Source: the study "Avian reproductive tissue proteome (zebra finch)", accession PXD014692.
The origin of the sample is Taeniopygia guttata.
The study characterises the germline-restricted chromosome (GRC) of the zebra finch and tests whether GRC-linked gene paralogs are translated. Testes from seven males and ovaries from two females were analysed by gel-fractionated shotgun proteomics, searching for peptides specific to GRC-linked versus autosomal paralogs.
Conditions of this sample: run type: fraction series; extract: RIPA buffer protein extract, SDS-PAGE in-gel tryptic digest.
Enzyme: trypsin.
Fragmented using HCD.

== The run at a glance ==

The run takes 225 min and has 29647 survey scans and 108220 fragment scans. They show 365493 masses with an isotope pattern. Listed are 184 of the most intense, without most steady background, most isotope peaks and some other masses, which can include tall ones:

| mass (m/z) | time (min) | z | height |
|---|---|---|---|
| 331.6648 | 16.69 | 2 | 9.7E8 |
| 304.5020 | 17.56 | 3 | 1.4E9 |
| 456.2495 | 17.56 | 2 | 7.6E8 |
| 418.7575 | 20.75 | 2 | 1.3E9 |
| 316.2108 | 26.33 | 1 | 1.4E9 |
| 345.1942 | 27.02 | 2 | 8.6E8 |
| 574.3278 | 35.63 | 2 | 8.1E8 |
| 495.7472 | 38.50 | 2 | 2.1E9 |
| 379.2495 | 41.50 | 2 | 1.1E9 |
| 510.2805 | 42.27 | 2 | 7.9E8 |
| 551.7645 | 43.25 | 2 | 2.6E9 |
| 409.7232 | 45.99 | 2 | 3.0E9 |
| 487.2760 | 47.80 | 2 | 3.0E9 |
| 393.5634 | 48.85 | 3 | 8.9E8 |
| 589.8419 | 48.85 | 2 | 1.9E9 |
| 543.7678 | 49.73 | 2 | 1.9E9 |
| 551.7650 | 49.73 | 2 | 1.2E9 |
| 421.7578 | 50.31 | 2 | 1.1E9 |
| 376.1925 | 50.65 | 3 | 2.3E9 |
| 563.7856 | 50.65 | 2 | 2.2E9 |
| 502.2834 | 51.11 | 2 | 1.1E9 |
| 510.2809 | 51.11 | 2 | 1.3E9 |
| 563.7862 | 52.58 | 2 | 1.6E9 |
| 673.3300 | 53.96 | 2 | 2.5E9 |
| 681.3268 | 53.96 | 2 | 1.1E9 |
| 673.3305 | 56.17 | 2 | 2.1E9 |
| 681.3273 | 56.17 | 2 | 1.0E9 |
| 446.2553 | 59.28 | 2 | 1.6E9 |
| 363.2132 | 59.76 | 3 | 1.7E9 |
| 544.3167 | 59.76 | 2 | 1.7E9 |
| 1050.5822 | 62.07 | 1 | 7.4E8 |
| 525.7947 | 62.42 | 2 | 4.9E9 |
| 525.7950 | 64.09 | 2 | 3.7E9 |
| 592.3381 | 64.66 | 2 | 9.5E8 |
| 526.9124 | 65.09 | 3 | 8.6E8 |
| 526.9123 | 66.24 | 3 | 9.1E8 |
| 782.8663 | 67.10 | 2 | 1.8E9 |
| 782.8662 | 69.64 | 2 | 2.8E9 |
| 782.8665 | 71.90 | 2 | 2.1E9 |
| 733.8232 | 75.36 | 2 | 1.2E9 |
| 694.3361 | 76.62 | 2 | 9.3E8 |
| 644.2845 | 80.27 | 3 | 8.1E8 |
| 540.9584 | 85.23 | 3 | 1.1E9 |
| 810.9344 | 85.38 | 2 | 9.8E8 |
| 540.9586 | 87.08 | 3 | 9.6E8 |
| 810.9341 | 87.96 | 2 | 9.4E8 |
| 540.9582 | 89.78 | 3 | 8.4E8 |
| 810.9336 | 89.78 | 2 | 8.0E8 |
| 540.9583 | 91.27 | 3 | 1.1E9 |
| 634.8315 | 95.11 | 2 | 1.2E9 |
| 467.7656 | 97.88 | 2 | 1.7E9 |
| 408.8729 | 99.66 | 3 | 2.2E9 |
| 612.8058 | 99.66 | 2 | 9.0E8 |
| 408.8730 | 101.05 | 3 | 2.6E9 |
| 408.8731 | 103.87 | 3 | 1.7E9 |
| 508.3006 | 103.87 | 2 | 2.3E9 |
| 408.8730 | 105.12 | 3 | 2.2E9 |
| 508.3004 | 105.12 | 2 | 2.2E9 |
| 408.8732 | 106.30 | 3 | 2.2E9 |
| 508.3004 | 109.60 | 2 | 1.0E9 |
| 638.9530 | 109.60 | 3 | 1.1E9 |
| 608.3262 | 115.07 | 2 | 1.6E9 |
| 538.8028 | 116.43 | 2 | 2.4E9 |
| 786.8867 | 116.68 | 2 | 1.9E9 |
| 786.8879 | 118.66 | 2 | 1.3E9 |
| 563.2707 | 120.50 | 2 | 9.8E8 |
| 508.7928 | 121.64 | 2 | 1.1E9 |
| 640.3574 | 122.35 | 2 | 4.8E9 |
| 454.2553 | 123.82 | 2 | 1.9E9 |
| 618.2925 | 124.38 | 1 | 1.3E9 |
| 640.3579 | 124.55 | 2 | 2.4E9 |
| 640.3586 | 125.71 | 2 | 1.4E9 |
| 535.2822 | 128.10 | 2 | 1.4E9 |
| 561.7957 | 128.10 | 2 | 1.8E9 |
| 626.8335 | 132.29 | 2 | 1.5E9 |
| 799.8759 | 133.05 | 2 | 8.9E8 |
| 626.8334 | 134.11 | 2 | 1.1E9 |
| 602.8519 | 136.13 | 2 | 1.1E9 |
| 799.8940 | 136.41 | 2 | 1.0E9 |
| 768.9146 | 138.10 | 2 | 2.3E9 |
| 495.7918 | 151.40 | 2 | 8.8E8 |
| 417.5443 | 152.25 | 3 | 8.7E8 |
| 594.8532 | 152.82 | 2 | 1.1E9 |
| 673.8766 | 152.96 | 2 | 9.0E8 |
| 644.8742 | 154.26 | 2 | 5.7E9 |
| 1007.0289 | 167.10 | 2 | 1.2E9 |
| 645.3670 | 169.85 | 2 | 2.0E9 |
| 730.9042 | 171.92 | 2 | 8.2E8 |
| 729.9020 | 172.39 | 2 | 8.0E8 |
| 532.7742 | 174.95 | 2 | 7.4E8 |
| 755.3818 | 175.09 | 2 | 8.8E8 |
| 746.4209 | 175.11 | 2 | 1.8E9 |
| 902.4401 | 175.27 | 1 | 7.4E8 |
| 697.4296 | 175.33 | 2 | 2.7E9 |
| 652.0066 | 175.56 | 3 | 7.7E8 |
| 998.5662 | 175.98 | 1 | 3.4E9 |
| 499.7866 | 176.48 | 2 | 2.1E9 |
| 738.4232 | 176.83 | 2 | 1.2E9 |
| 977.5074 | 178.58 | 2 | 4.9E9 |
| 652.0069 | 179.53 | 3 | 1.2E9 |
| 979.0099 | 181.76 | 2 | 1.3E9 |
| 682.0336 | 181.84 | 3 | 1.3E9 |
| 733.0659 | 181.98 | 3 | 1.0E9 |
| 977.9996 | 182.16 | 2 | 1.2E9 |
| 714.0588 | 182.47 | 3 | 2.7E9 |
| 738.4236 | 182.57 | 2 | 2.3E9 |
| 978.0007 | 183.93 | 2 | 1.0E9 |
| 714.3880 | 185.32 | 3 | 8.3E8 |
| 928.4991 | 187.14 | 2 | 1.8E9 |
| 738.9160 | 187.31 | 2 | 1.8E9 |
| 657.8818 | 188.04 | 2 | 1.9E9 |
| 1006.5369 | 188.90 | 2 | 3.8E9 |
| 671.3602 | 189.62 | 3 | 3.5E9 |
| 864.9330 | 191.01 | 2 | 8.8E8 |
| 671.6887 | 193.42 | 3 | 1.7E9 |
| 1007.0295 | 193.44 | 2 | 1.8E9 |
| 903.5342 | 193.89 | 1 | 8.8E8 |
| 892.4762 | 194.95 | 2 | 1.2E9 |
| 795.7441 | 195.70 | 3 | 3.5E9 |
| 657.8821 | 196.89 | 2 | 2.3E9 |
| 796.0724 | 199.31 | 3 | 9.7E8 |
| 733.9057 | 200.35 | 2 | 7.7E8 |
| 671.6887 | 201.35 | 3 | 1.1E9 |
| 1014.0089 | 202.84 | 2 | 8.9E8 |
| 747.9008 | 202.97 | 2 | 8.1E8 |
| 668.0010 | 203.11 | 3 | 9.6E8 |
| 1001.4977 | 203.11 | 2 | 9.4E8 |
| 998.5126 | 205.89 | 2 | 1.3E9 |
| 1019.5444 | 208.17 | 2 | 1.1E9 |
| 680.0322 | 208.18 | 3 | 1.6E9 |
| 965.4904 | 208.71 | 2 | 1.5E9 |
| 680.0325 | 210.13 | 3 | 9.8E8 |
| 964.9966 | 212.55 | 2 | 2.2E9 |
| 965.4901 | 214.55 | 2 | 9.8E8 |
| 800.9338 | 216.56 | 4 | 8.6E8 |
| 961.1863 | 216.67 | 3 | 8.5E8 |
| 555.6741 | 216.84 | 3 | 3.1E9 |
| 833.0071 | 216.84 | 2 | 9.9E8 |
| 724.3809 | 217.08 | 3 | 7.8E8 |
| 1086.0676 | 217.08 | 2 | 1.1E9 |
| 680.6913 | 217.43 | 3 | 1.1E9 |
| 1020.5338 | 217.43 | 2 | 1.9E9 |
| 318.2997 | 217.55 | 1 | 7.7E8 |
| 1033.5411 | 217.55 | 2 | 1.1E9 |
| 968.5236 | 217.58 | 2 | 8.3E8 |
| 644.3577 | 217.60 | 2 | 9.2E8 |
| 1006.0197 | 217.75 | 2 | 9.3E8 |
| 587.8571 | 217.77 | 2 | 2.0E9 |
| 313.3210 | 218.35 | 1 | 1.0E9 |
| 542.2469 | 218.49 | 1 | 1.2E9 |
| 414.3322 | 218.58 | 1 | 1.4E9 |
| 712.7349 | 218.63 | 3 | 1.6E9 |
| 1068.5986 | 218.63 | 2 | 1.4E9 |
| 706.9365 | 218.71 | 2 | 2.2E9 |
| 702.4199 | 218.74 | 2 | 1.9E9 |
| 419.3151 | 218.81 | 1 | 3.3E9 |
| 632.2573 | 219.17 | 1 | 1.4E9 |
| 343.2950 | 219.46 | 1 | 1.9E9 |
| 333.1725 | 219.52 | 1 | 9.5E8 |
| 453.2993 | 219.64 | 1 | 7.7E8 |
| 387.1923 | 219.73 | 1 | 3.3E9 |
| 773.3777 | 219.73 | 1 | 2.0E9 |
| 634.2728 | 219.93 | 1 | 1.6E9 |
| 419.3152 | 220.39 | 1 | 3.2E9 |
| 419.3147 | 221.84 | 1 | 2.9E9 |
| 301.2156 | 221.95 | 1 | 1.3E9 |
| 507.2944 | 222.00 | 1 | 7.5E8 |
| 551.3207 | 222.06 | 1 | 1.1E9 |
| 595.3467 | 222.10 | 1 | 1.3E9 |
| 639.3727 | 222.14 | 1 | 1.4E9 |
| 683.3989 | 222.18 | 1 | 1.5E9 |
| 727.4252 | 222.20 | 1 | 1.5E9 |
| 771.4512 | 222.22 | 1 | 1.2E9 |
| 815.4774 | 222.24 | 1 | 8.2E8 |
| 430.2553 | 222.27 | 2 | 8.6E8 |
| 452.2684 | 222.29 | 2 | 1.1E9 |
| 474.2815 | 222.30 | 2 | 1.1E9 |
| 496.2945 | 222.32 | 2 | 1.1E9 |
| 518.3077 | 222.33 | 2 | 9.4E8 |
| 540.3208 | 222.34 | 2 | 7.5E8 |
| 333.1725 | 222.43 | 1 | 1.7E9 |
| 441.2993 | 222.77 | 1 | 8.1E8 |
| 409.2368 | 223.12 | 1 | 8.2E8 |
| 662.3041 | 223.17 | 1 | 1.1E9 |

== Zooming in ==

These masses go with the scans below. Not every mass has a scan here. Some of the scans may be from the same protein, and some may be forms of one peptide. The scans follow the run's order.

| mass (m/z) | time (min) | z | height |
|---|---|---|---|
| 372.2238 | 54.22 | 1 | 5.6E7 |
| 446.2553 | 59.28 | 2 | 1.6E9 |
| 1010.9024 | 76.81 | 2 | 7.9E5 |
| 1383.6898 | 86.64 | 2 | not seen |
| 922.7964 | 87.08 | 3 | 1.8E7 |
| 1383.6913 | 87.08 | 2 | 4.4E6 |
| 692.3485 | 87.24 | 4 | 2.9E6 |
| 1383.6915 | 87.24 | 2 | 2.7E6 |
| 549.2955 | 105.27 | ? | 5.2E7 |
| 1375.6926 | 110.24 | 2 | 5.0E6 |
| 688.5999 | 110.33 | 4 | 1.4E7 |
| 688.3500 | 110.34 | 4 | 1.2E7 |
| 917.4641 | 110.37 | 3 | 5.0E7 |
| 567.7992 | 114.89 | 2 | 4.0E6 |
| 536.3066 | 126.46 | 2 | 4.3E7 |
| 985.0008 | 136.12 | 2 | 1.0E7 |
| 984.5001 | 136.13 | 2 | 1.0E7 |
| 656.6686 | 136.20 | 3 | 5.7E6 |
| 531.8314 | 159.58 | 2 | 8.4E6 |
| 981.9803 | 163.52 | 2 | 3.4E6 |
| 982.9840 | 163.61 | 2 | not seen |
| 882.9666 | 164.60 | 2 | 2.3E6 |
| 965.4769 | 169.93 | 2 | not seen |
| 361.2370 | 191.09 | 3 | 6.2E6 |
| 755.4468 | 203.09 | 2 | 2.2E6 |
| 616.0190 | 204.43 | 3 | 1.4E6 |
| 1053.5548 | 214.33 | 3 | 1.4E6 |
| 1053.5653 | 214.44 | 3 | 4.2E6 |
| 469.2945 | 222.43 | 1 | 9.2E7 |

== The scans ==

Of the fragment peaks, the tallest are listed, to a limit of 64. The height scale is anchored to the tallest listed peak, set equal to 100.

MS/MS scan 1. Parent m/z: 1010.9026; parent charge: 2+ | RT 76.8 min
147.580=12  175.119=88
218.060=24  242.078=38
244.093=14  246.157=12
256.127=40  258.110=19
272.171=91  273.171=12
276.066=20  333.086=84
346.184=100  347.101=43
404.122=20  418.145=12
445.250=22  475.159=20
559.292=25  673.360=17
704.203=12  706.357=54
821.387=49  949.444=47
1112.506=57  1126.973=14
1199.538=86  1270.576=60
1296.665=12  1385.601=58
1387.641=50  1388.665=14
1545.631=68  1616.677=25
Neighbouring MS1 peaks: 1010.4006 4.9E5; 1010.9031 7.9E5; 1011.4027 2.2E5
Possible peptides:
1) GC(cam)DAAC(cam)DASYQDFNVGNR selected as M+1 - 99%
Peak labels:
* 175.119 = y1
* 218.060 = b2
* 244.093 = internal QD
* 258.110 = internal DAA
* 276.066 = internal C(cam)D
* 333.086 = b3
* 346.184 = y3
* 347.101 = internal C(cam)DA
* 404.122 = b4
* 445.250 = y4
* 475.159 = b5
* 559.292 = y5
* 706.357 = y6
* 821.387 = y7
* 949.444 = y8
* 1112.506 = y9
* 1199.538 = y10
* 1270.576 = y11
* 1385.601 = y12
* 1545.631 = y13
* 1616.677 = y14

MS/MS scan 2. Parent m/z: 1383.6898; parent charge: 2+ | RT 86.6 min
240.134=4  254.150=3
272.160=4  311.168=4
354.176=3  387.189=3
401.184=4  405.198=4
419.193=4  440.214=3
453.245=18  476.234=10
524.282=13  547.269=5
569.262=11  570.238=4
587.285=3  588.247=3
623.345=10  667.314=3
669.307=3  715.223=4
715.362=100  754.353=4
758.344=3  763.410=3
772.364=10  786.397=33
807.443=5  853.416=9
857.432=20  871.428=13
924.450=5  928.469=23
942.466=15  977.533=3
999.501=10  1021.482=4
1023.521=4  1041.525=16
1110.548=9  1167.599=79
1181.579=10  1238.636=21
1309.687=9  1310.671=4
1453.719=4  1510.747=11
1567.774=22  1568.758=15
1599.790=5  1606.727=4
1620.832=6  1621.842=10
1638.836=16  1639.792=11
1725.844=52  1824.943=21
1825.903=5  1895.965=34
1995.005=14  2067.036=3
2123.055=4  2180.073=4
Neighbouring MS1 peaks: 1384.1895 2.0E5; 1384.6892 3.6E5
Possible peptides:
1) LASM(ox)PAGGAVAVSAGGGSAAPAAAAAPAAAEEK - 99%
Peak labels:
* 240.134 = internal AAP
* 254.150 = b3-H2O
* 272.160 = b3
* 354.176 = internal PAGGA
* 387.189 = y3-H2O
* 401.184 = b4-H2O
* 405.198 = y3
* 419.193 = b4
* 440.214 = internal PAAAE
* 453.245 = internal PAGGAV
* 476.234 = y4
* 547.269 = y5
* 587.285 = b6
* 715.362 = y7
* 754.353 = b9-H2O
* 772.364 = b9
* 786.397 = y8
* 853.416 = b10-H2O
* 857.432 = y9
* 871.428 = b10
* 924.450 = b11-H2O
* 928.469 = y10
* 942.466 = b11
* 977.533 = b12-CH4SO
* 999.501 = y11
* 1023.521 = b12-H2O
* 1041.525 = b12
* 1110.548 = b13-H2O
* 1167.599 = y13
* 1181.579 = b14-H2O
* 1238.636 = y14
* 1309.687 = y15
* 1453.719 = y17
* 1510.747 = y18
* 1567.774 = y19
* 1599.790 = b20
* 1638.836 = y20
* 1725.844 = y21
* 1824.943 = y22
* 1895.965 = y23
* 1995.005 = y24
* 2123.055 = y26
* 2180.073 = y27

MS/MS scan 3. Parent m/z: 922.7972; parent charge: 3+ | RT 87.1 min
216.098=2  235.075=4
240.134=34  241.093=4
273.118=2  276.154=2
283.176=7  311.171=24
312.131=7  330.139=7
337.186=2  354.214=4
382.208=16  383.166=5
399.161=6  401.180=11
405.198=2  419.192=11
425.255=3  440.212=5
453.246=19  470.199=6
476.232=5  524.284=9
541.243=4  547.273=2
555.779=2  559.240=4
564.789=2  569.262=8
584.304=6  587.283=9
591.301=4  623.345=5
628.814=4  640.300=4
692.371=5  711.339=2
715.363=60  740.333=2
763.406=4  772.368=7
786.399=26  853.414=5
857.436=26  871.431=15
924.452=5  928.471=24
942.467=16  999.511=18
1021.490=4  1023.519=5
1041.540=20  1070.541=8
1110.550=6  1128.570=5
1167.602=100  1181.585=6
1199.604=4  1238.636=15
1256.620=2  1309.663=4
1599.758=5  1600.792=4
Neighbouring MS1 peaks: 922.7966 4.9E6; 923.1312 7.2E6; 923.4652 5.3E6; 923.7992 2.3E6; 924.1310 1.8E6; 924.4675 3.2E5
The same neutral mass as scan 2, in a different charge state and at about the same time. The peaks in common include scan 2's y7, y8, y9, y10, y11, y13, y14 and y15.
Possible peptides:
1) LASM(ox)PAGGAVAVSAGGGSAAPAAAAAPAAAEEK - 99%
Peak labels:
* 216.098 = internal SAG
* 235.075 = internal SM(ox)
* 240.134 = internal AAP
* 273.118 = internal SAGG
* 276.154 = y2
* 311.171 = internal AAPA
* 382.208 = internal PAAAA
* 401.180 = b4-H2O
* 405.198 = y3
* 419.192 = b4
* 440.212 = internal PAAAE
* 453.246 = internal PAGGAV
* 476.232 = y4
* 547.273 = y5
* 584.304 = y13^2+
* 587.283 = b6
* 715.363 = y7
* 772.368 = b9
* 786.399 = y8
* 853.414 = b10-H2O
* 857.436 = y9
* 871.431 = b10
* 924.452 = b11-H2O
* 928.471 = y10
* 942.467 = b11
* 999.511 = y11
* 1023.519 = b12-H2O
* 1041.540 = b12
* 1070.541 = y12
* 1110.550 = b13-H2O
* 1128.570 = b13
* 1167.602 = y13
* 1181.585 = b14-H2O
* 1199.604 = b14
* 1238.636 = y14
* 1256.620 = b15
* 1309.663 = y15
* 1599.758 = b20

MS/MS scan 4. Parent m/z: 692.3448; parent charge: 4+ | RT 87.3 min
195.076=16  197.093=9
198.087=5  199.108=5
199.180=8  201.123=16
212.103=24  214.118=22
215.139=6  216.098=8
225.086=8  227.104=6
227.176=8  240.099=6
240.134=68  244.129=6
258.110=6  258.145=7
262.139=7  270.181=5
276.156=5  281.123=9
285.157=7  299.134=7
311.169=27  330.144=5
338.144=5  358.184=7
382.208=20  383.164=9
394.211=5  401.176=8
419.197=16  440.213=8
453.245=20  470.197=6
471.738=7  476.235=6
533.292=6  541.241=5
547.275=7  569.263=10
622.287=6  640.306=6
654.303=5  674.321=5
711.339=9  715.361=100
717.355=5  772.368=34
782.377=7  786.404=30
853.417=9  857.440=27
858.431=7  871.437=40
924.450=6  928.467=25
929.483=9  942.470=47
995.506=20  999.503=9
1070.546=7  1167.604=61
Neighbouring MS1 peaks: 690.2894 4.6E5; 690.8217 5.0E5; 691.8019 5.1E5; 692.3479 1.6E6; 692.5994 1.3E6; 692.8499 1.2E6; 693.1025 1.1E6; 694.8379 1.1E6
The same neutral mass as scan 2, in a different charge state. The peaks in common include that scan's y4, y5, y7, y8, y9, y10, y11 and y13.
Possible peptides:
1) LASM(ox)PAGGAVAVSAGGGSAAPAAAAAPAAAEEK - 90%
Peak labels:
* 198.087 = internal SAG-H2O
* 214.118 = internal AAA
* 216.098 = internal SAG
* 240.134 = internal AAP
* 258.145 = y2-H2O
* 270.181 = internal VAV
* 276.156 = y2
* 285.157 = internal GGAV
* 311.169 = internal AAPA
* 358.184 = y7^2+
* 382.208 = internal PAAAA
* 419.197 = b4
* 440.213 = internal PAAAE
* 453.245 = internal PAGGAV
* 476.235 = y4
* 547.275 = y5
* 715.361 = y7
* 772.368 = b9
* 786.404 = y8
* 853.417 = b10-H2O
* 857.440 = y9
* 871.437 = b10
* 924.450 = b11-H2O
* 928.467 = y10
* 942.470 = b11
* 999.503 = y11
* 1070.546 = y12
* 1167.604 = y13

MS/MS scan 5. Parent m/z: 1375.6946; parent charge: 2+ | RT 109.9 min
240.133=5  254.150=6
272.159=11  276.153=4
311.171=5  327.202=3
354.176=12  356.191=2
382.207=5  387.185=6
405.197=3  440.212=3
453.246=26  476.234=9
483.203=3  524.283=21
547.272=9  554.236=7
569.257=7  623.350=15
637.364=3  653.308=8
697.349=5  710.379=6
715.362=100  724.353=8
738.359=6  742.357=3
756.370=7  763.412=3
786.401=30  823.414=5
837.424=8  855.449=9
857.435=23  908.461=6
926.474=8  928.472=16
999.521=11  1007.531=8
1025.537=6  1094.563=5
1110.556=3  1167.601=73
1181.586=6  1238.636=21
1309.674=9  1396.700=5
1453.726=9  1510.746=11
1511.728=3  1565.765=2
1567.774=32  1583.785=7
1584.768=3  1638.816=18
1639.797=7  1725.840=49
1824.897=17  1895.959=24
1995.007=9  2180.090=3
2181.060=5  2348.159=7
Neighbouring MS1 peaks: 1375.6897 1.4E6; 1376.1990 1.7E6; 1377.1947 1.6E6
Compared with scan 4, the neutral mass is about 15.98 Da lighter. The peaks in common include that scan's y4, y5, y7, y8, y9, y10, y11 and y13. Shifted by that mass: that scan's b10 to 855.449, b11 to 926.474.
Possible peptides:
1) LASMPAGGAVAVSAGGGSAAPAAAAAPAAAEEK - 99%
Peak labels:
* 240.133 = internal AAP
* 254.150 = b3-H2O
* 272.159 = b3
* 276.153 = y2
* 311.171 = internal AAPA
* 354.176 = internal PAGGA
* 382.207 = internal PAAAA
* 387.185 = y3-H2O
* 405.197 = y3
* 440.212 = internal PAAAE
* 453.246 = internal PAGGAV
* 476.234 = y4
* 547.272 = y5
* 569.257 = internal PAAAEE
* 697.349 = y7-H2O
* 715.362 = y7
* 738.359 = b9-H2O
* 756.370 = b9
* 786.401 = y8
* 837.424 = b10-H2O
* 855.449 = b10
* 857.435 = y9
* 908.461 = b11-H2O
* 926.474 = b11
* 928.472 = y10
* 999.521 = y11
* 1007.531 = b12-H2O
* 1025.537 = b12
* 1094.563 = b13-H2O
* 1167.601 = y13
* 1238.636 = y14
* 1309.674 = y15
* 1396.700 = y16
* 1453.726 = y17
* 1510.746 = y18
* 1565.765 = b20-H2O
* 1567.774 = y19
* 1583.785 = b20
* 1638.816 = y20
* 1725.840 = y21
* 1824.897 = y22
* 1895.959 = y23
* 1995.007 = y24
* 2180.090 = y27
* 2348.159 = y29

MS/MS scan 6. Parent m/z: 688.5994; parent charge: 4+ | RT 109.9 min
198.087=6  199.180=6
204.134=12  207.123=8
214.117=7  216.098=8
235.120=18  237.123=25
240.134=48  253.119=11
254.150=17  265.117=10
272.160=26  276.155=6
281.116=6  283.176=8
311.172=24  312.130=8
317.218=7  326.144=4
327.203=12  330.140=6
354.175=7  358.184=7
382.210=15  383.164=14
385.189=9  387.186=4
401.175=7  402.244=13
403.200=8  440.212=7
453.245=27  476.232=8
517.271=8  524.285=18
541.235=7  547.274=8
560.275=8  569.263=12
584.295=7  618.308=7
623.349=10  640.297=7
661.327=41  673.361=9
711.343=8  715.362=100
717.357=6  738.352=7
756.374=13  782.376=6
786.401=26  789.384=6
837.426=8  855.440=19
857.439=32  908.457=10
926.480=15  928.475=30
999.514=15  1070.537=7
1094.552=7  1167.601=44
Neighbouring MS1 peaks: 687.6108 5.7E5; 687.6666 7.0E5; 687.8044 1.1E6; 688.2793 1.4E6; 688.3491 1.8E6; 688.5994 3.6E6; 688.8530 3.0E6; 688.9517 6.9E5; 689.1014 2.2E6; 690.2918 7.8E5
Possible peptides:
1) LASMPAGGAVAVSAGGGSAAPAAAAAPAAAEEK selected as M+1 - 99%
Peak labels:
* 198.087 = internal SAG-H2O
* 214.117 = internal AAA
* 216.098 = internal SAG
* 240.134 = internal AAP
* 254.150 = b3-H2O
* 272.160 = b3
* 276.155 = y2
* 311.172 = internal AAPA
* 354.175 = internal PAGGA
* 358.184 = y7^2+
* 382.210 = internal PAAAA
* 385.189 = b4-H2O
* 387.186 = y3-H2O
* 403.200 = b4
* 440.212 = internal PAAAE
* 453.245 = internal PAGGAV
* 476.232 = y4
* 547.274 = y5
* 618.308 = y6
* 715.362 = y7
* 738.352 = b9-H2O
* 756.374 = b9
* 786.401 = y8
* 837.426 = b10-H2O
* 855.440 = b10
* 857.439 = y9
* 908.457 = b11-H2O
* 926.480 = b11
* 928.475 = y10
* 999.514 = y11
* 1070.537 = y12
* 1167.601 = y13

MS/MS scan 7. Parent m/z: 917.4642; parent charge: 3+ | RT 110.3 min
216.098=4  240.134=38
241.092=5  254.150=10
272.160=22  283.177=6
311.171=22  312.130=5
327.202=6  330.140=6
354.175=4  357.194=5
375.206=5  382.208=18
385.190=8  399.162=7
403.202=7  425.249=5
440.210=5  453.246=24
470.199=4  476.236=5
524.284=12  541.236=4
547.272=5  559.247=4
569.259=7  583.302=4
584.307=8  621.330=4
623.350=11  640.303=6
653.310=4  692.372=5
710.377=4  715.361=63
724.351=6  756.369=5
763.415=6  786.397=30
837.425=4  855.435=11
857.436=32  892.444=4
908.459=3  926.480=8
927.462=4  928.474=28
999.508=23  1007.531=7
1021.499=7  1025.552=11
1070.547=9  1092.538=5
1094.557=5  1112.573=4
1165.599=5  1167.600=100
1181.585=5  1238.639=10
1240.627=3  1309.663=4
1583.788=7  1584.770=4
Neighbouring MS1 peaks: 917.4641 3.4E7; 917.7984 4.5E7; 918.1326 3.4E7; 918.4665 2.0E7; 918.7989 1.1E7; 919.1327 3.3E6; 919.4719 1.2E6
Same neutral mass as scan 5, in a different charge state and at about the same time. Recurring here: that scan's y7, y8, y9, y10, y11, y13, y14 and y15.
Possible peptides:
1) LASMPAGGAVAVSAGGGSAAPAAAAAPAAAEEK - 99%
Peak labels:
* 216.098 = internal SAG
* 240.134 = internal AAP
* 254.150 = b3-H2O
* 272.160 = b3
* 311.171 = internal AAPA
* 354.175 = internal PAGGA
* 375.206 = a4
* 382.208 = internal PAAAA
* 385.190 = b4-H2O
* 403.202 = b4
* 440.210 = internal PAAAE
* 453.246 = internal PAGGAV
* 476.236 = y4
* 547.272 = y5
* 569.259 = internal PAAAEE
* 584.307 = y13^2+
* 715.361 = y7
* 756.369 = b9
* 786.397 = y8
* 837.425 = b10-H2O
* 855.435 = b10
* 857.436 = y9
* 908.459 = b11-H2O
* 926.480 = b11
* 928.474 = y10
* 999.508 = y11
* 1007.531 = b12-H2O
* 1025.552 = b12
* 1070.547 = y12
* 1094.557 = b13-H2O
* 1112.573 = b13
* 1165.599 = b14-H2O
* 1167.600 = y13
* 1238.639 = y14
* 1240.627 = b15
* 1309.663 = y15
* 1583.788 = b20

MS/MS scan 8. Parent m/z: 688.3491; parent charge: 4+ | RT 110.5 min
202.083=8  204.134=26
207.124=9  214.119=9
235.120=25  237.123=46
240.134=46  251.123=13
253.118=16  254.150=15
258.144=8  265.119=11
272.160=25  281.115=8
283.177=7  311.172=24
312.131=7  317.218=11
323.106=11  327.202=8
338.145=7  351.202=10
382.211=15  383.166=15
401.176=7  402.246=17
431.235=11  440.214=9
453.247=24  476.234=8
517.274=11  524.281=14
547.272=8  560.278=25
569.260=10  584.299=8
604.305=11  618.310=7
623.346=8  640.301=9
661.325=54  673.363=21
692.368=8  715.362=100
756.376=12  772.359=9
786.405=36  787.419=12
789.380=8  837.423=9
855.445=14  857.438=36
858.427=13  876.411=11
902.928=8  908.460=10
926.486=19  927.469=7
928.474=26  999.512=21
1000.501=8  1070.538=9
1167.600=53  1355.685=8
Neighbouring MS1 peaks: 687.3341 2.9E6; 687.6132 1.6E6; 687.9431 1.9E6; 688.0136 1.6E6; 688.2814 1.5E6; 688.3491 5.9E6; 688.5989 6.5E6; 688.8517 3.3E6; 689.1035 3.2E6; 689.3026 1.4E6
Same neutral mass as scan 7, at another charge and at about the same time. Shared peaks include scan 7's y7, y8, y9, y10, y11, y12, y13 and y13^2+.
Possible peptides:
1) LASMPAGGAVAVSAGGGSAAPAAAAAPAAAEEK - 90%
Peak labels:
* 202.083 = internal GGS
* 214.119 = internal AAA
* 240.134 = internal AAP
* 254.150 = b3-H2O
* 258.144 = y2-H2O
* 272.160 = b3
* 311.172 = internal AAPA
* 382.211 = internal PAAAA
* 440.214 = internal PAAAE
* 453.247 = internal PAGGAV
* 476.234 = y4
* 547.272 = y5
* 569.260 = internal PAAAEE
* 584.299 = y13^2+
* 618.310 = y6
* 715.362 = y7
* 756.376 = b9
* 786.405 = y8
* 837.423 = b10-H2O
* 855.445 = b10
* 857.438 = y9
* 908.460 = b11-H2O
* 926.486 = b11
* 928.474 = y10
* 999.512 = y11
* 1070.538 = y12
* 1167.600 = y13

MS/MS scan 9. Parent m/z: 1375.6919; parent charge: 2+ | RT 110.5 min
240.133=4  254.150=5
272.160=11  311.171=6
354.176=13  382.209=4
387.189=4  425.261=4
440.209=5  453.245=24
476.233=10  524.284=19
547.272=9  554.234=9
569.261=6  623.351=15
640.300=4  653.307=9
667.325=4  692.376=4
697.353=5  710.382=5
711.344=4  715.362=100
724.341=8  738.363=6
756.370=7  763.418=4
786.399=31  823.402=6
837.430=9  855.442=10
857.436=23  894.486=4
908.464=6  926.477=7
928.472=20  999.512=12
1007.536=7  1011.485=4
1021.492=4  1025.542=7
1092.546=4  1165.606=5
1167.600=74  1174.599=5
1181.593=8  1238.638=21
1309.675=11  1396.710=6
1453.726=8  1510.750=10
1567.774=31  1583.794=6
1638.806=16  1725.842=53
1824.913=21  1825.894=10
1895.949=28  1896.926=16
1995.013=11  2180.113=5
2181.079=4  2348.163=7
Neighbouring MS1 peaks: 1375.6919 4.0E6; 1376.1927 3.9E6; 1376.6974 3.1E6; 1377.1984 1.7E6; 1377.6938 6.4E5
Same neutral mass as scan 7, at another charge and at about the same time. The peaks in common include that scan's y7, y8, y9, y10, y11, y13, y14 and y15.
Possible peptides:
1) LASMPAGGAVAVSAGGGSAAPAAAAAPAAAEEK - 99%
Peak labels:
* 240.133 = internal AAP
* 254.150 = b3-H2O
* 272.160 = b3
* 311.171 = internal AAPA
* 354.176 = internal PAGGA
* 382.209 = internal PAAAA
* 387.189 = y3-H2O
* 453.245 = internal PAGGAV
* 476.233 = y4
* 547.272 = y5
* 569.261 = internal PAAAEE
* 667.325 = b8-H2O
* 697.353 = y7-H2O
* 715.362 = y7
* 738.363 = b9-H2O
* 756.370 = b9
* 786.399 = y8
* 837.430 = b10-H2O
* 855.442 = b10
* 857.436 = y9
* 908.464 = b11-H2O
* 926.477 = b11
* 928.472 = y10
* 999.512 = y11
* 1007.536 = b12-H2O
* 1025.542 = b12
* 1165.606 = b14-H2O
* 1167.600 = y13
* 1174.599 = y29^2+
* 1238.638 = y14
* 1309.675 = y15
* 1396.710 = y16
* 1453.726 = y17
* 1510.750 = y18
* 1567.774 = y19
* 1583.794 = b20
* 1638.806 = y20
* 1725.842 = y21
* 1824.913 = y22
* 1895.949 = y23
* 1995.013 = y24
* 2180.113 = y27

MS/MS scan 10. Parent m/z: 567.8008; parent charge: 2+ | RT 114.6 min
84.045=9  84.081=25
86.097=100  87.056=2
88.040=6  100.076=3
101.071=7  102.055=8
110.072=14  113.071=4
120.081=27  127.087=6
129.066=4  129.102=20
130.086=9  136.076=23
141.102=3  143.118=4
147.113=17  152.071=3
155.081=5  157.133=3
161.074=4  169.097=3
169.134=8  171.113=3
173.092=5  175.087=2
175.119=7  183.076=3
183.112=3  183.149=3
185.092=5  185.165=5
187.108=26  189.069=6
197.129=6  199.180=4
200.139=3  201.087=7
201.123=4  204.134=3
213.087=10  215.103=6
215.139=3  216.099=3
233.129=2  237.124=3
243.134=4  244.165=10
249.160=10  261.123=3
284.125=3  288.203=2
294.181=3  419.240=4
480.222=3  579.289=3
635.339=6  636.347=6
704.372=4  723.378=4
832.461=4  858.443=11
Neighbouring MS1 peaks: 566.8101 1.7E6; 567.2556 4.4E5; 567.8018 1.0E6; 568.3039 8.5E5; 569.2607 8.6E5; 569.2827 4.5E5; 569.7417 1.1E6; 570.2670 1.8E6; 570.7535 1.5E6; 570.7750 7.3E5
Possible peptides:
1) IYGPGLDFPR - 90%
Peak labels:
* 86.097 = imm L/I
* 88.040 = imm D
* 120.081 = imm F
* 136.076 = imm Y
* 175.119 = y1
* 249.160 = a2
* 419.240 = y3
* 704.372 = y6
* 858.443 = y8

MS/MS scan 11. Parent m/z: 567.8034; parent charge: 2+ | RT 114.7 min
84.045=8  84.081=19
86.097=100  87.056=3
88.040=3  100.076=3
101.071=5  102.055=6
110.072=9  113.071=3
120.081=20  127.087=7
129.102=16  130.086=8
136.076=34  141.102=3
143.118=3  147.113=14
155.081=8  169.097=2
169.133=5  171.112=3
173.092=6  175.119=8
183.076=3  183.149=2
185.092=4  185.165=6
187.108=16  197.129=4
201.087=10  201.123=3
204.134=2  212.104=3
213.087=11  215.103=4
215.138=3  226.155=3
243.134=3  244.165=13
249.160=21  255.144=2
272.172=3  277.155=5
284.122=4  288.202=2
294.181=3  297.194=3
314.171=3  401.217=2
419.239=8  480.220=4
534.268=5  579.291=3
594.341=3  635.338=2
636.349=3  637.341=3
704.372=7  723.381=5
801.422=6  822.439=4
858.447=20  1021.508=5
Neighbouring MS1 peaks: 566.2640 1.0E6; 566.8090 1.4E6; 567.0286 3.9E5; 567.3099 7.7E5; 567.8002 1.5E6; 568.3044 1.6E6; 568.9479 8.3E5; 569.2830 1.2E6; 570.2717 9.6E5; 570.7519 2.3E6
Same precursor as scan 10 and at about the same time. Shared peaks include scan 10's y1, y3, y6 and y8.
Possible peptides:
1) IYGPGLDFPR - 99%
Peak labels:
* 86.097 = imm L/I
* 88.040 = imm D
* 120.081 = imm F
* 127.087 = internal GP-CO
* 136.076 = imm Y
* 143.118 = internal GL-CO
* 155.081 = internal GP
* 171.112 = internal GL
* 175.119 = y1
* 212.104 = internal GPG
* 249.160 = a2
* 255.144 = y2-NH3
* 272.172 = y2
* 277.155 = b2
* 401.217 = y7^2+
* 419.239 = y3
* 534.268 = y4
* 704.372 = y6
* 801.422 = y7
* 858.447 = y8
* 1021.508 = y9

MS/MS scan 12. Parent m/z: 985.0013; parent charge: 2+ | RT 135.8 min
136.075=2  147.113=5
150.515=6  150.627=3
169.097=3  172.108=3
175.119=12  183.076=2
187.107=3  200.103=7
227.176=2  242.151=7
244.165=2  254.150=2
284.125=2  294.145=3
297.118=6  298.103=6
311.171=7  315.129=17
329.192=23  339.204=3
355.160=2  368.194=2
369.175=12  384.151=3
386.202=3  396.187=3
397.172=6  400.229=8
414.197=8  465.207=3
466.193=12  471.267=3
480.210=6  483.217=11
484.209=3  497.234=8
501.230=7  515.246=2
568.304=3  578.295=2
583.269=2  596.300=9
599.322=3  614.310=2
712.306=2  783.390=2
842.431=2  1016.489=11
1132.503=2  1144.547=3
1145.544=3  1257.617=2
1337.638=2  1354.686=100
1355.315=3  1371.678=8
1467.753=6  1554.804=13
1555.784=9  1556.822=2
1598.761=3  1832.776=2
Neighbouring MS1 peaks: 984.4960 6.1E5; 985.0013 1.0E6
Possible peptides:
1) QADVSIPLQSSGWGAAAPGR selected as M+1 - 99%
Peak labels:
* 169.097 = internal AP
* 172.108 = a2
* 175.119 = y1
* 183.076 = b2-NH3
* 187.107 = internal VS
* 200.103 = b2
* 242.151 = internal LQ
* 297.118 = b3-H2O
* 298.103 = b3-NH3
* 311.171 = internal AAAP
* 315.129 = b3
* 329.192 = y3
* 339.204 = internal PLQ
* 386.202 = a4
* 396.187 = b4-H2O
* 397.172 = b4-NH3
* 400.229 = y4
* 414.197 = b4
* 471.267 = y5
* 483.217 = b5-H2O
* 484.209 = b5-NH3
* 501.230 = b5
* 596.300 = b6-H2O
* 599.322 = y7
* 614.310 = b6
* 842.431 = y9
* 1016.489 = y11
* 1144.547 = y12
* 1145.544 = y12 isotope
* 1257.617 = y13
* 1354.686 = y14
* 1467.753 = y15
* 1554.804 = y16

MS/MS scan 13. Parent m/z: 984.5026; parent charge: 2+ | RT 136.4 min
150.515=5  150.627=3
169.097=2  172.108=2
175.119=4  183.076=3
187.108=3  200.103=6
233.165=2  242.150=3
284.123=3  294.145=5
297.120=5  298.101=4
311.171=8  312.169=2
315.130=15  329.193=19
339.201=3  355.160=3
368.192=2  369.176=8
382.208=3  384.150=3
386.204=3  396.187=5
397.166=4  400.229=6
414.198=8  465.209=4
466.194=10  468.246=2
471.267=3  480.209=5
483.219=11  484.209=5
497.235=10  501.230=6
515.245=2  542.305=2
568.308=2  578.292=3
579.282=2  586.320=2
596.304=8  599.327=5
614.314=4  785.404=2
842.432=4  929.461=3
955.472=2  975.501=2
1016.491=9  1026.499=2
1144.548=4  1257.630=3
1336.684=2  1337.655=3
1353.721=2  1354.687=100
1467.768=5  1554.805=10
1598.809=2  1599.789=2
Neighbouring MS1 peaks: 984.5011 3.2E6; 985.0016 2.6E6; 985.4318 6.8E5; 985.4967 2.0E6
Possible peptides:
1) QADVSIPLQSSGWGAAAPGR - 99%
Peak labels:
* 169.097 = internal AP
* 172.108 = a2
* 175.119 = y1
* 183.076 = b2-NH3
* 187.108 = internal VS
* 200.103 = b2
* 242.150 = internal LQ
* 297.120 = b3-H2O
* 298.101 = b3-NH3
* 311.171 = internal AAAP
* 312.169 = y3-NH3
* 315.130 = b3
* 329.193 = y3
* 339.201 = internal PLQ
* 386.204 = a4
* 396.187 = b4-H2O
* 400.229 = y4
* 414.198 = b4
* 471.267 = y5
* 483.219 = b5-H2O
* 501.230 = b5
* 542.305 = y6
* 586.320 = a6
* 596.304 = b6-H2O
* 599.327 = y7
* 614.314 = b6
* 785.404 = y8
* 842.432 = y9
* 929.461 = y10
* 975.501 = parent-H2O^2+
* 1016.491 = y11
* 1144.548 = y12
* 1257.630 = y13
* 1336.684 = y14-H2O
* 1337.655 = y14-NH3
* 1354.687 = y14
* 1467.768 = y15
* 1554.805 = y16

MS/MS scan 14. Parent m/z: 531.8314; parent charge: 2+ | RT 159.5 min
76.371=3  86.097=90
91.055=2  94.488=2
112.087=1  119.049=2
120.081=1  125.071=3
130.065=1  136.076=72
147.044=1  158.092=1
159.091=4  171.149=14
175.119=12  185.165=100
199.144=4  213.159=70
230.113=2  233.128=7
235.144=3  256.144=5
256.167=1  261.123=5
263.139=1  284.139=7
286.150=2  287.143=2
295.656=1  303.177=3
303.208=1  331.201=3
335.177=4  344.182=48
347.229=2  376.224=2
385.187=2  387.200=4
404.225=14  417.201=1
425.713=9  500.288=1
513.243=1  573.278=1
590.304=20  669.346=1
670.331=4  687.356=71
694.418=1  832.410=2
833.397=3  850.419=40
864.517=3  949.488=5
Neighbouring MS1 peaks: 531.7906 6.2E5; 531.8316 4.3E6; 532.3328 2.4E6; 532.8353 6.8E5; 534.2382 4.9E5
Possible peptides:
1) VVGLFSIISK - 90%
Peak labels:
* 86.097 = imm L/I
* 120.081 = imm F
* 171.149 = a2
* 199.144 = b2
* 256.167 = b3
* 347.229 = y3
* 694.418 = y6
* 864.517 = y8

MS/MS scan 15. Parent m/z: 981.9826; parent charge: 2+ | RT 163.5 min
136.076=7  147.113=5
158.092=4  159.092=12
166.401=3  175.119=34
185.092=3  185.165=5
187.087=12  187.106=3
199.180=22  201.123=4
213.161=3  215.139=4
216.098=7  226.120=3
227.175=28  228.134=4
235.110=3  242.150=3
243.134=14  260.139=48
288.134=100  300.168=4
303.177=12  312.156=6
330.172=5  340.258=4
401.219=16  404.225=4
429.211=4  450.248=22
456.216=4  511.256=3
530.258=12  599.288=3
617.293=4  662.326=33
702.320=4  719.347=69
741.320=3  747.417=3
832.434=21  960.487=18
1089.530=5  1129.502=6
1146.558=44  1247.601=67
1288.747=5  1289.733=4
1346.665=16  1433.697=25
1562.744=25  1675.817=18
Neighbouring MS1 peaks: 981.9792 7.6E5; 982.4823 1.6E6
Possible peptides:
1) TWIESVTGEQIGPDFQR - 99%
Peak labels:
* 158.092 = y1-NH3
* 159.092 = imm W
* 175.119 = y1
* 187.106 = internal SV
* 201.123 = internal VT
* 215.139 = internal IE-CO
* 242.150 = internal QI
* 243.134 = internal IE
* 260.139 = a2
* 288.134 = b2
* 300.168 = internal WI
* 303.177 = y2
* 401.219 = b3
* 429.211 = internal WIE
* 450.248 = y3
* 530.258 = b4
* 599.288 = b5-H2O
* 617.293 = b5
* 662.326 = y5
* 702.320 = y6-NH3
* 719.347 = y6
* 832.434 = y7
* 960.487 = y8
* 1089.530 = y9
* 1146.558 = y10
* 1247.601 = y11
* 1346.665 = y12
* 1433.697 = y13
* 1562.744 = y14
* 1675.817 = y15

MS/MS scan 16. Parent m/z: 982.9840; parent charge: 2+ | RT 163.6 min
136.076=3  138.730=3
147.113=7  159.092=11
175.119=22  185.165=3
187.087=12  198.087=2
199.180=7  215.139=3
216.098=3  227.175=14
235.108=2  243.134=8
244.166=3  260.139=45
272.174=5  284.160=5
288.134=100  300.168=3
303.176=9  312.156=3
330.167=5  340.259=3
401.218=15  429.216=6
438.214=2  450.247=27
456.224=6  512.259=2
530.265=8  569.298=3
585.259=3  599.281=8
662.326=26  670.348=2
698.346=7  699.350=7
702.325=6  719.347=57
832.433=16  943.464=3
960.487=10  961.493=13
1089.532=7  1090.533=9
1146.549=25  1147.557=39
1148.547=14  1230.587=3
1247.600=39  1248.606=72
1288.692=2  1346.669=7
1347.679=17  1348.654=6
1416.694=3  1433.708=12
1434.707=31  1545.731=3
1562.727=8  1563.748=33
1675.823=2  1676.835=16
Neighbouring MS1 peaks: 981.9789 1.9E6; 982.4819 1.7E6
Possible peptides:
1) TWIESVTGEQIGPDFQR selected as M+2 - 99%
Peak labels:
* 159.092 = imm W
* 175.119 = y1
* 215.139 = internal IE-CO
* 243.134 = internal IE
* 260.139 = a2
* 272.174 = internal WI-CO
* 288.134 = b2
* 300.168 = internal WI
* 303.176 = y2
* 312.156 = internal IES-H2O
* 330.167 = internal IES
* 401.218 = b3
* 429.216 = internal WIE
* 450.247 = y3
* 530.265 = b4
* 599.281 = b5-H2O
* 662.326 = y5
* 698.346 = b6-H2O
* 699.350 = b6-H2O isotope
* 702.325 = y6-NH3
* 719.347 = y6
* 832.433 = y7
* 943.464 = y8-NH3
* 960.487 = y8
* 961.493 = y8 isotope
* 1089.532 = y9
* 1090.533 = y9 isotope
* 1146.549 = y10
* 1147.557 = y10 isotope
* 1230.587 = y11-NH3
* 1247.600 = y11
* 1248.606 = y11 isotope
* 1346.669 = y12
* 1347.679 = y12 isotope
* 1416.694 = y13-NH3
* 1433.708 = y13
* 1434.707 = y13 isotope
* 1545.731 = y14-NH3
* 1562.727 = y14
* 1675.823 = y15
* 1676.835 = y15 isotope

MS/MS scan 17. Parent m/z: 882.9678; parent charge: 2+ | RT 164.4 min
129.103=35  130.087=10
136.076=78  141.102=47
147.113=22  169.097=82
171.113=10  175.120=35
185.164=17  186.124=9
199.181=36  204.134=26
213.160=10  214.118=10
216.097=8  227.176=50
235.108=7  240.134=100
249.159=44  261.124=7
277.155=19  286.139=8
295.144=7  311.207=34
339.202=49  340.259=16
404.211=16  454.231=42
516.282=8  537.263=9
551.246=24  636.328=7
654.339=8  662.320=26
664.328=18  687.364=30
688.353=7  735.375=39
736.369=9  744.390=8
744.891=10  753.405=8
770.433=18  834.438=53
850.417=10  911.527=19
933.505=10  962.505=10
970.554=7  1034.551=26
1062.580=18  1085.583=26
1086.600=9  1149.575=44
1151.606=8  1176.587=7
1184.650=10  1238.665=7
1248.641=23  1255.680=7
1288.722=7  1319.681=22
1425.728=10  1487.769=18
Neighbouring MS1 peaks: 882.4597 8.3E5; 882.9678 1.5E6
Possible peptides: unidentified

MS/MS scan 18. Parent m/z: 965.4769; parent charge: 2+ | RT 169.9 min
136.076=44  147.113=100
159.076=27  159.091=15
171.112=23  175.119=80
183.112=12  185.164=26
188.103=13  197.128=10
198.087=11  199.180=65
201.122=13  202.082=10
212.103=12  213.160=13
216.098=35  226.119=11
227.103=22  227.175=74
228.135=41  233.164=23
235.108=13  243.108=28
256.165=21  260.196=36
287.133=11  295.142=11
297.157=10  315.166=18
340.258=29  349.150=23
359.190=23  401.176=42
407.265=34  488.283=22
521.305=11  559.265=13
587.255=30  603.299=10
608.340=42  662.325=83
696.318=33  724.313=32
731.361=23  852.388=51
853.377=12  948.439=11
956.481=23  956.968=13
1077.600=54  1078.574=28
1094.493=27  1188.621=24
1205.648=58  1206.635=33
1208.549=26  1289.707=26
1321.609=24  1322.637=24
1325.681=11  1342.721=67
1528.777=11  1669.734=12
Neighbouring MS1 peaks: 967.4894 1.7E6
Possible peptides:
1) SAQNWHQLENLSNFIK selected as M+1 - 90%
Peak labels:
* 147.113 = y1
* 159.076 = b2
* 159.091 = imm W
* 183.112 = internal LS-H2O
* 201.122 = internal LS
* 202.082 = internal SN
* 228.135 = internal NL
* 243.108 = internal QN
* 260.196 = y2
* 287.133 = b3
* 297.157 = internal NLS-H2O
* 315.166 = internal NLS
* 349.150 = internal SNF
* 401.176 = b4
* 407.265 = y3
* 521.305 = y4
* 559.265 = a5
* 587.255 = b5
* 608.340 = y5
* 696.318 = b12-NH3^2+
* 724.313 = b6
* 852.388 = b7
* 948.439 = b8-NH3
* 956.481 = parent-NH3^2+
* 1077.600 = y9
* 1094.493 = b9
* 1188.621 = y10-NH3
* 1205.648 = y10
* 1208.549 = b10
* 1321.609 = b11
* 1325.681 = y11-NH3
* 1342.721 = y11
* 1528.777 = y12

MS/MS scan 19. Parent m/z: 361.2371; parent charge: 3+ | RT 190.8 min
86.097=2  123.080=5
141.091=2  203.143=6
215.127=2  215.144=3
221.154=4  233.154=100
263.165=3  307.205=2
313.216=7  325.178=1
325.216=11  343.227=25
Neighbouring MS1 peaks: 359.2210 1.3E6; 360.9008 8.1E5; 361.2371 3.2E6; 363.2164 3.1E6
Possible peptides: unidentified

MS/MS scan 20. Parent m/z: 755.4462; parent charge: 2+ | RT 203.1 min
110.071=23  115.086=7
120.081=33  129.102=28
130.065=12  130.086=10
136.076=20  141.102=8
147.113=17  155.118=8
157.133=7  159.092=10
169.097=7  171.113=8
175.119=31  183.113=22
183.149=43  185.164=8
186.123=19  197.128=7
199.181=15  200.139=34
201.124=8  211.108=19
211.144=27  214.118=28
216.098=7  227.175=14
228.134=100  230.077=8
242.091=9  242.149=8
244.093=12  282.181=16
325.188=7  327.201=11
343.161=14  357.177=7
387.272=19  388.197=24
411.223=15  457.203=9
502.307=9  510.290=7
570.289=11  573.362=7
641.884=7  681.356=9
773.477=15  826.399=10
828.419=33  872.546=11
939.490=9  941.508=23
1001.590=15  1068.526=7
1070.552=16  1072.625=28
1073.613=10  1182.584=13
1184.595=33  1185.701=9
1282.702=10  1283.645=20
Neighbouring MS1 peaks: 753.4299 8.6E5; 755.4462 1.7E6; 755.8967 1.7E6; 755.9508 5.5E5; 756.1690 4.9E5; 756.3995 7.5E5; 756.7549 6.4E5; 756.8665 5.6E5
Possible peptides:
1) GGLPLAEVTVAELLK - 99%
Peak labels:
* 129.102 = y1-H2O
* 130.086 = y1-NH3
* 147.113 = y1
* 200.139 = a3
* 228.134 = b3
* 282.181 = internal PLA
* 325.188 = b4
* 411.223 = internal PLAE
* 510.290 = internal PLAEV
* 573.362 = y5
* 641.884 = y12^2+
* 773.477 = y7
* 872.546 = y8
* 1001.590 = y9
* 1072.625 = y10
* 1185.701 = y11

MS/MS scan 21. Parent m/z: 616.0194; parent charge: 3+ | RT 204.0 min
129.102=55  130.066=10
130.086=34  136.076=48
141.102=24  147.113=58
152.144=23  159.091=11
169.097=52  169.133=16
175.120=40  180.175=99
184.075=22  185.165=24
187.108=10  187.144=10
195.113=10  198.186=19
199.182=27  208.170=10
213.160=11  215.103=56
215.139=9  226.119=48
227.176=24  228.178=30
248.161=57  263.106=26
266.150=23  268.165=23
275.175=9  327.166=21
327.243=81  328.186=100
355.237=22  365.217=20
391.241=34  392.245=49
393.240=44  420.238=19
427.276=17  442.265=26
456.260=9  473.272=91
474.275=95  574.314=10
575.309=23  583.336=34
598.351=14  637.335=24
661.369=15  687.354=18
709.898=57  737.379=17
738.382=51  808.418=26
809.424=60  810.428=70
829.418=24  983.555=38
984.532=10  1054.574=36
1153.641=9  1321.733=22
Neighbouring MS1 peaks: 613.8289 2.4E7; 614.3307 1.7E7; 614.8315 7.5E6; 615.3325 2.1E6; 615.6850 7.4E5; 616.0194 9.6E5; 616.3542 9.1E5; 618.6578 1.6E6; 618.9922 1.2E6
Possible peptides:
1) VDLVPPAVATAWSHLLR selected as M+1 - 99%
Peak labels:
* 159.091 = imm W
* 175.120 = y1
* 187.108 = a2
* 215.103 = b2
* 328.186 = b3
* 661.369 = y12^2+
* 709.898 = y13^2+
* 983.555 = y8
* 1054.574 = y9
* 1153.641 = y10
* 1321.733 = y12

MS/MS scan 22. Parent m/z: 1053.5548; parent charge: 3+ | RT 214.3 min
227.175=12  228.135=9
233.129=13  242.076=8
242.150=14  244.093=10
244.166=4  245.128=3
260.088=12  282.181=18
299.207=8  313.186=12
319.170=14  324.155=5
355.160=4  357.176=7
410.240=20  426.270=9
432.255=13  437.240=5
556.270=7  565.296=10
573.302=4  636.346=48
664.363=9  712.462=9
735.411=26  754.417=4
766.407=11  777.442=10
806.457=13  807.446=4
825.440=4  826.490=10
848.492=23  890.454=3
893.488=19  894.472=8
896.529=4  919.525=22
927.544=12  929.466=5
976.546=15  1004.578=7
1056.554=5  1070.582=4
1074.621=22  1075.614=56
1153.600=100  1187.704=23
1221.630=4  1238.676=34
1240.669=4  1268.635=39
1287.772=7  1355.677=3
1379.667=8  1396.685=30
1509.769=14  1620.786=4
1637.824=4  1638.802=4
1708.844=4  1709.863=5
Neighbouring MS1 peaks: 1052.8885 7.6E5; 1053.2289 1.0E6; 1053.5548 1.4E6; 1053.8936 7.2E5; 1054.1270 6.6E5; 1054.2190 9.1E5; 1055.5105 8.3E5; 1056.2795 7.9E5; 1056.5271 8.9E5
Possible peptides:
1) APPELQVLAGVYPIAQLQDPYSAVGFLGSR selected as M+2 - 50%
2) APPELQVLAGVYPIAQ(deam)LQDPYSAVGFLGSR selected as M+1 - 40%
Either deamidation, or the instrument picked a heavier isotope.
Peak labels (best match):
* 228.135 = internal QV
* 242.150 = internal LQ
* 244.093 = internal QD
* 245.128 = y2-NH3
* 282.181 = internal PIA
* 313.186 = internal IAQ
* 319.170 = y3
* 324.155 = internal PPE
* 357.176 = internal LQD
* 410.240 = internal PIAQ
* 426.270 = internal IAQL
* 432.255 = y4
* 437.240 = internal PPEL
* 565.296 = internal PPELQ
* 636.346 = b6
* 664.363 = internal PPELQV
* 735.411 = b7
* 806.457 = y8
* 848.492 = b8
* 893.488 = y9
* 919.525 = b9
* 976.546 = b10
* 1056.554 = y10
* 1075.614 = b11
* 1153.600 = y11
* 1221.630 = b12-NH3
* 1238.676 = b12
* 1268.635 = y12
* 1379.667 = y13-NH3
* 1396.685 = y13
* 1509.769 = y14
* 1620.786 = y15-NH3
* 1637.824 = y15
* 1708.844 = y16

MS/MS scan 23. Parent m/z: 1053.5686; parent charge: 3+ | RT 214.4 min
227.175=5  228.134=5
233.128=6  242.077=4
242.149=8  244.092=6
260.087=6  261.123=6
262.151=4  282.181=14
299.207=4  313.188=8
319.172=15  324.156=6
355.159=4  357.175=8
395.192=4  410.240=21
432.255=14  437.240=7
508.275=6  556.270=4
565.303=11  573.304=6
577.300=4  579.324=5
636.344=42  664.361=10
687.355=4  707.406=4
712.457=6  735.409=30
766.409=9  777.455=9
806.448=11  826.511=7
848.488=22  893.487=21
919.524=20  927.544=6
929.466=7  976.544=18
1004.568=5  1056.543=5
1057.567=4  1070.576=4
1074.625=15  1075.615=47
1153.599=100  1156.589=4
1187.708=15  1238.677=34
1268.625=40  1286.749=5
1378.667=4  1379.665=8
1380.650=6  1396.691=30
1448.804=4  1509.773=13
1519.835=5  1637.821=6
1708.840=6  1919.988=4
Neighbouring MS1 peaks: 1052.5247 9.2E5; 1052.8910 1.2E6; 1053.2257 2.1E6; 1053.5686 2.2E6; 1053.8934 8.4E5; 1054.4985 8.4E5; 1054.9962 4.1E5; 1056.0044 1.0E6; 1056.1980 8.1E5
Possible peptides:
1) APPELQVLAGVYPIAQLQDPYSAVGFLGSR selected as M+2 - 99%
Peak labels:
* 228.134 = internal QV
* 233.128 = internal YP-CO
* 242.149 = internal LQ
* 244.092 = internal QD
* 261.123 = internal YP
* 262.151 = y2
* 282.181 = internal PIA
* 313.188 = internal IAQ
* 319.172 = y3
* 324.156 = internal PPE
* 357.175 = internal LQD
* 395.192 = b4
* 410.240 = internal PIAQ
* 432.255 = y4
* 437.240 = internal PPEL
* 508.275 = b5
* 577.300 = y11^2+
* 579.324 = y5
* 636.344 = b6
* 664.361 = internal PPELQV
* 707.406 = a7
* 735.409 = b7
* 806.448 = y8
* 848.488 = b8
* 893.487 = y9
* 919.524 = b9
* 976.544 = b10
* 1056.543 = y10
* 1075.615 = b11
* 1153.599 = y11
* 1238.677 = b12
* 1268.625 = y12
* 1378.667 = y13-H2O
* 1379.665 = y13-NH3
* 1396.691 = y13
* 1448.804 = b14
* 1509.773 = y14
* 1519.835 = b15
* 1637.821 = y15
* 1708.840 = y16

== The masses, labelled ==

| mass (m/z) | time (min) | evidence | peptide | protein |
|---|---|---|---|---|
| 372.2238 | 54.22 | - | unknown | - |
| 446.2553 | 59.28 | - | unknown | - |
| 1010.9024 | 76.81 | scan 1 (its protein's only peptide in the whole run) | GC(cam)DAAC(cam)DASYQDFNVGNR selected as M+1 | Prostate stem cell antigen (H0ZR58) (rests on one peptide) |
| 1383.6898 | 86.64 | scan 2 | LASM(ox)PAGGAVAVSAGGGSAAPAAAAAPAAAEEK | RPLP2 |
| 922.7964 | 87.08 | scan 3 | LASM(ox)PAGGAVAVSAGGGSAAPAAAAAPAAAEEK | RPLP2 |
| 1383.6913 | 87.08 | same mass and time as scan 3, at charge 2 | LASM(ox)PAGGAVAVSAGGGSAAPAAAAAPAAAEEK | RPLP2 |
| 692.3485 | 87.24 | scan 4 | LASM(ox)PAGGAVAVSAGGGSAAPAAAAAPAAAEEK | RPLP2 |
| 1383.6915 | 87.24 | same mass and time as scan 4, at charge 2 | LASM(ox)PAGGAVAVSAGGGSAAPAAAAAPAAAEEK | RPLP2 |
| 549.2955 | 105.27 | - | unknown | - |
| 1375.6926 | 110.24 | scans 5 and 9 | LASMPAGGAVAVSAGGGSAAPAAAAAPAAAEEK | RPLP2 |
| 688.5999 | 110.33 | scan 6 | LASMPAGGAVAVSAGGGSAAPAAAAAPAAAEEK selected as M+1 | RPLP2 |
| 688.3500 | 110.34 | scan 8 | LASMPAGGAVAVSAGGGSAAPAAAAAPAAAEEK | RPLP2 |
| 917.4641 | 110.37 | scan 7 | LASMPAGGAVAVSAGGGSAAPAAAAAPAAAEEK | RPLP2 |
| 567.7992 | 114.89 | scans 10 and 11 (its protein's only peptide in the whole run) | IYGPGLDFPR | Guanine nucleotide-binding protein-like 1 (A0A674HGI6) (rests on one peptide) |
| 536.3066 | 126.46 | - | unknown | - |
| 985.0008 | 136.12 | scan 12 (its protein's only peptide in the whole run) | QADVSIPLQSSGWGAAAPGR selected as M+1 | Uncharacterized protein (A0A674H126) (rests on one peptide) |
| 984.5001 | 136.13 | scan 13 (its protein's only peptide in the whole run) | QADVSIPLQSSGWGAAAPGR | Uncharacterized protein (A0A674H126) (rests on one peptide) |
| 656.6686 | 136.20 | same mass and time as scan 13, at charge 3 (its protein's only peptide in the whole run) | QADVSIPLQSSGWGAAAPGR | Uncharacterized protein (A0A674H126) (rests on one peptide) |
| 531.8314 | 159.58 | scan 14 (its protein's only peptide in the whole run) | VVGLFSIISK | Prostate stem cell antigen (H0ZR58) (rests on one peptide) |
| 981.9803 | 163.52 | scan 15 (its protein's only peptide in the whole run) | TWIESVTGEQIGPDFQR | CNN2 (rests on one peptide) |
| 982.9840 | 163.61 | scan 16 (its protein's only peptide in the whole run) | TWIESVTGEQIGPDFQR selected as M+2 | CNN2 (rests on one peptide) |
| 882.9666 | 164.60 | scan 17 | unknown | - |
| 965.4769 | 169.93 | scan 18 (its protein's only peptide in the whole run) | SAQNWHQLENLSNFIK selected as M+1 | CNN2 (rests on one peptide) |
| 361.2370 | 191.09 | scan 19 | unknown | - |
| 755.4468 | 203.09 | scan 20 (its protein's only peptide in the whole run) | GGLPLAEVTVAELLK | Sulfatase N-terminal domain-containing protein (A0A674H7P8) (rests on one peptide) |
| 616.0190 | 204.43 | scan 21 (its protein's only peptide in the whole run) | VDLVPPAVATAWSHLLR selected as M+1 | Guanine nucleotide-binding protein-like 1 (A0A674HGI6) (rests on one peptide) |
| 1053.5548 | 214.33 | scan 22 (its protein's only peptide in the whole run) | APPELQVLAGVYPIAQLQDPYSAVGFLGSR selected as M+2 (uncertain) | Guanine nucleotide-binding protein-like 1 (A0A674HGI6) (rests on one peptide) |
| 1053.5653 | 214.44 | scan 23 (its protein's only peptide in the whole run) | APPELQVLAGVYPIAQLQDPYSAVGFLGSR selected as M+2 | Guanine nucleotide-binding protein-like 1 (A0A674HGI6) (rests on one peptide) |
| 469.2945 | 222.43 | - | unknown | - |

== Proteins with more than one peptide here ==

- Scans 1 and 14: 2 peptides of Prostate stem cell antigen (LOC100229977, H0ZR58). These scans cover residues 54-81 of its 122 residues.
- Scans 10, 11, 21, 22 and 23: 3 peptides of Guanine nucleotide-binding protein-like 1 (A0A674HGI6). These scans cover residues 39-48, 145-161 and 346-375 of its 510 residues.
- Scans 15, 16 and 18: 2 peptides of Calponin (CNN2, H0YRP5). These scans cover residues 36-52 and 78-93 of its 302 residues.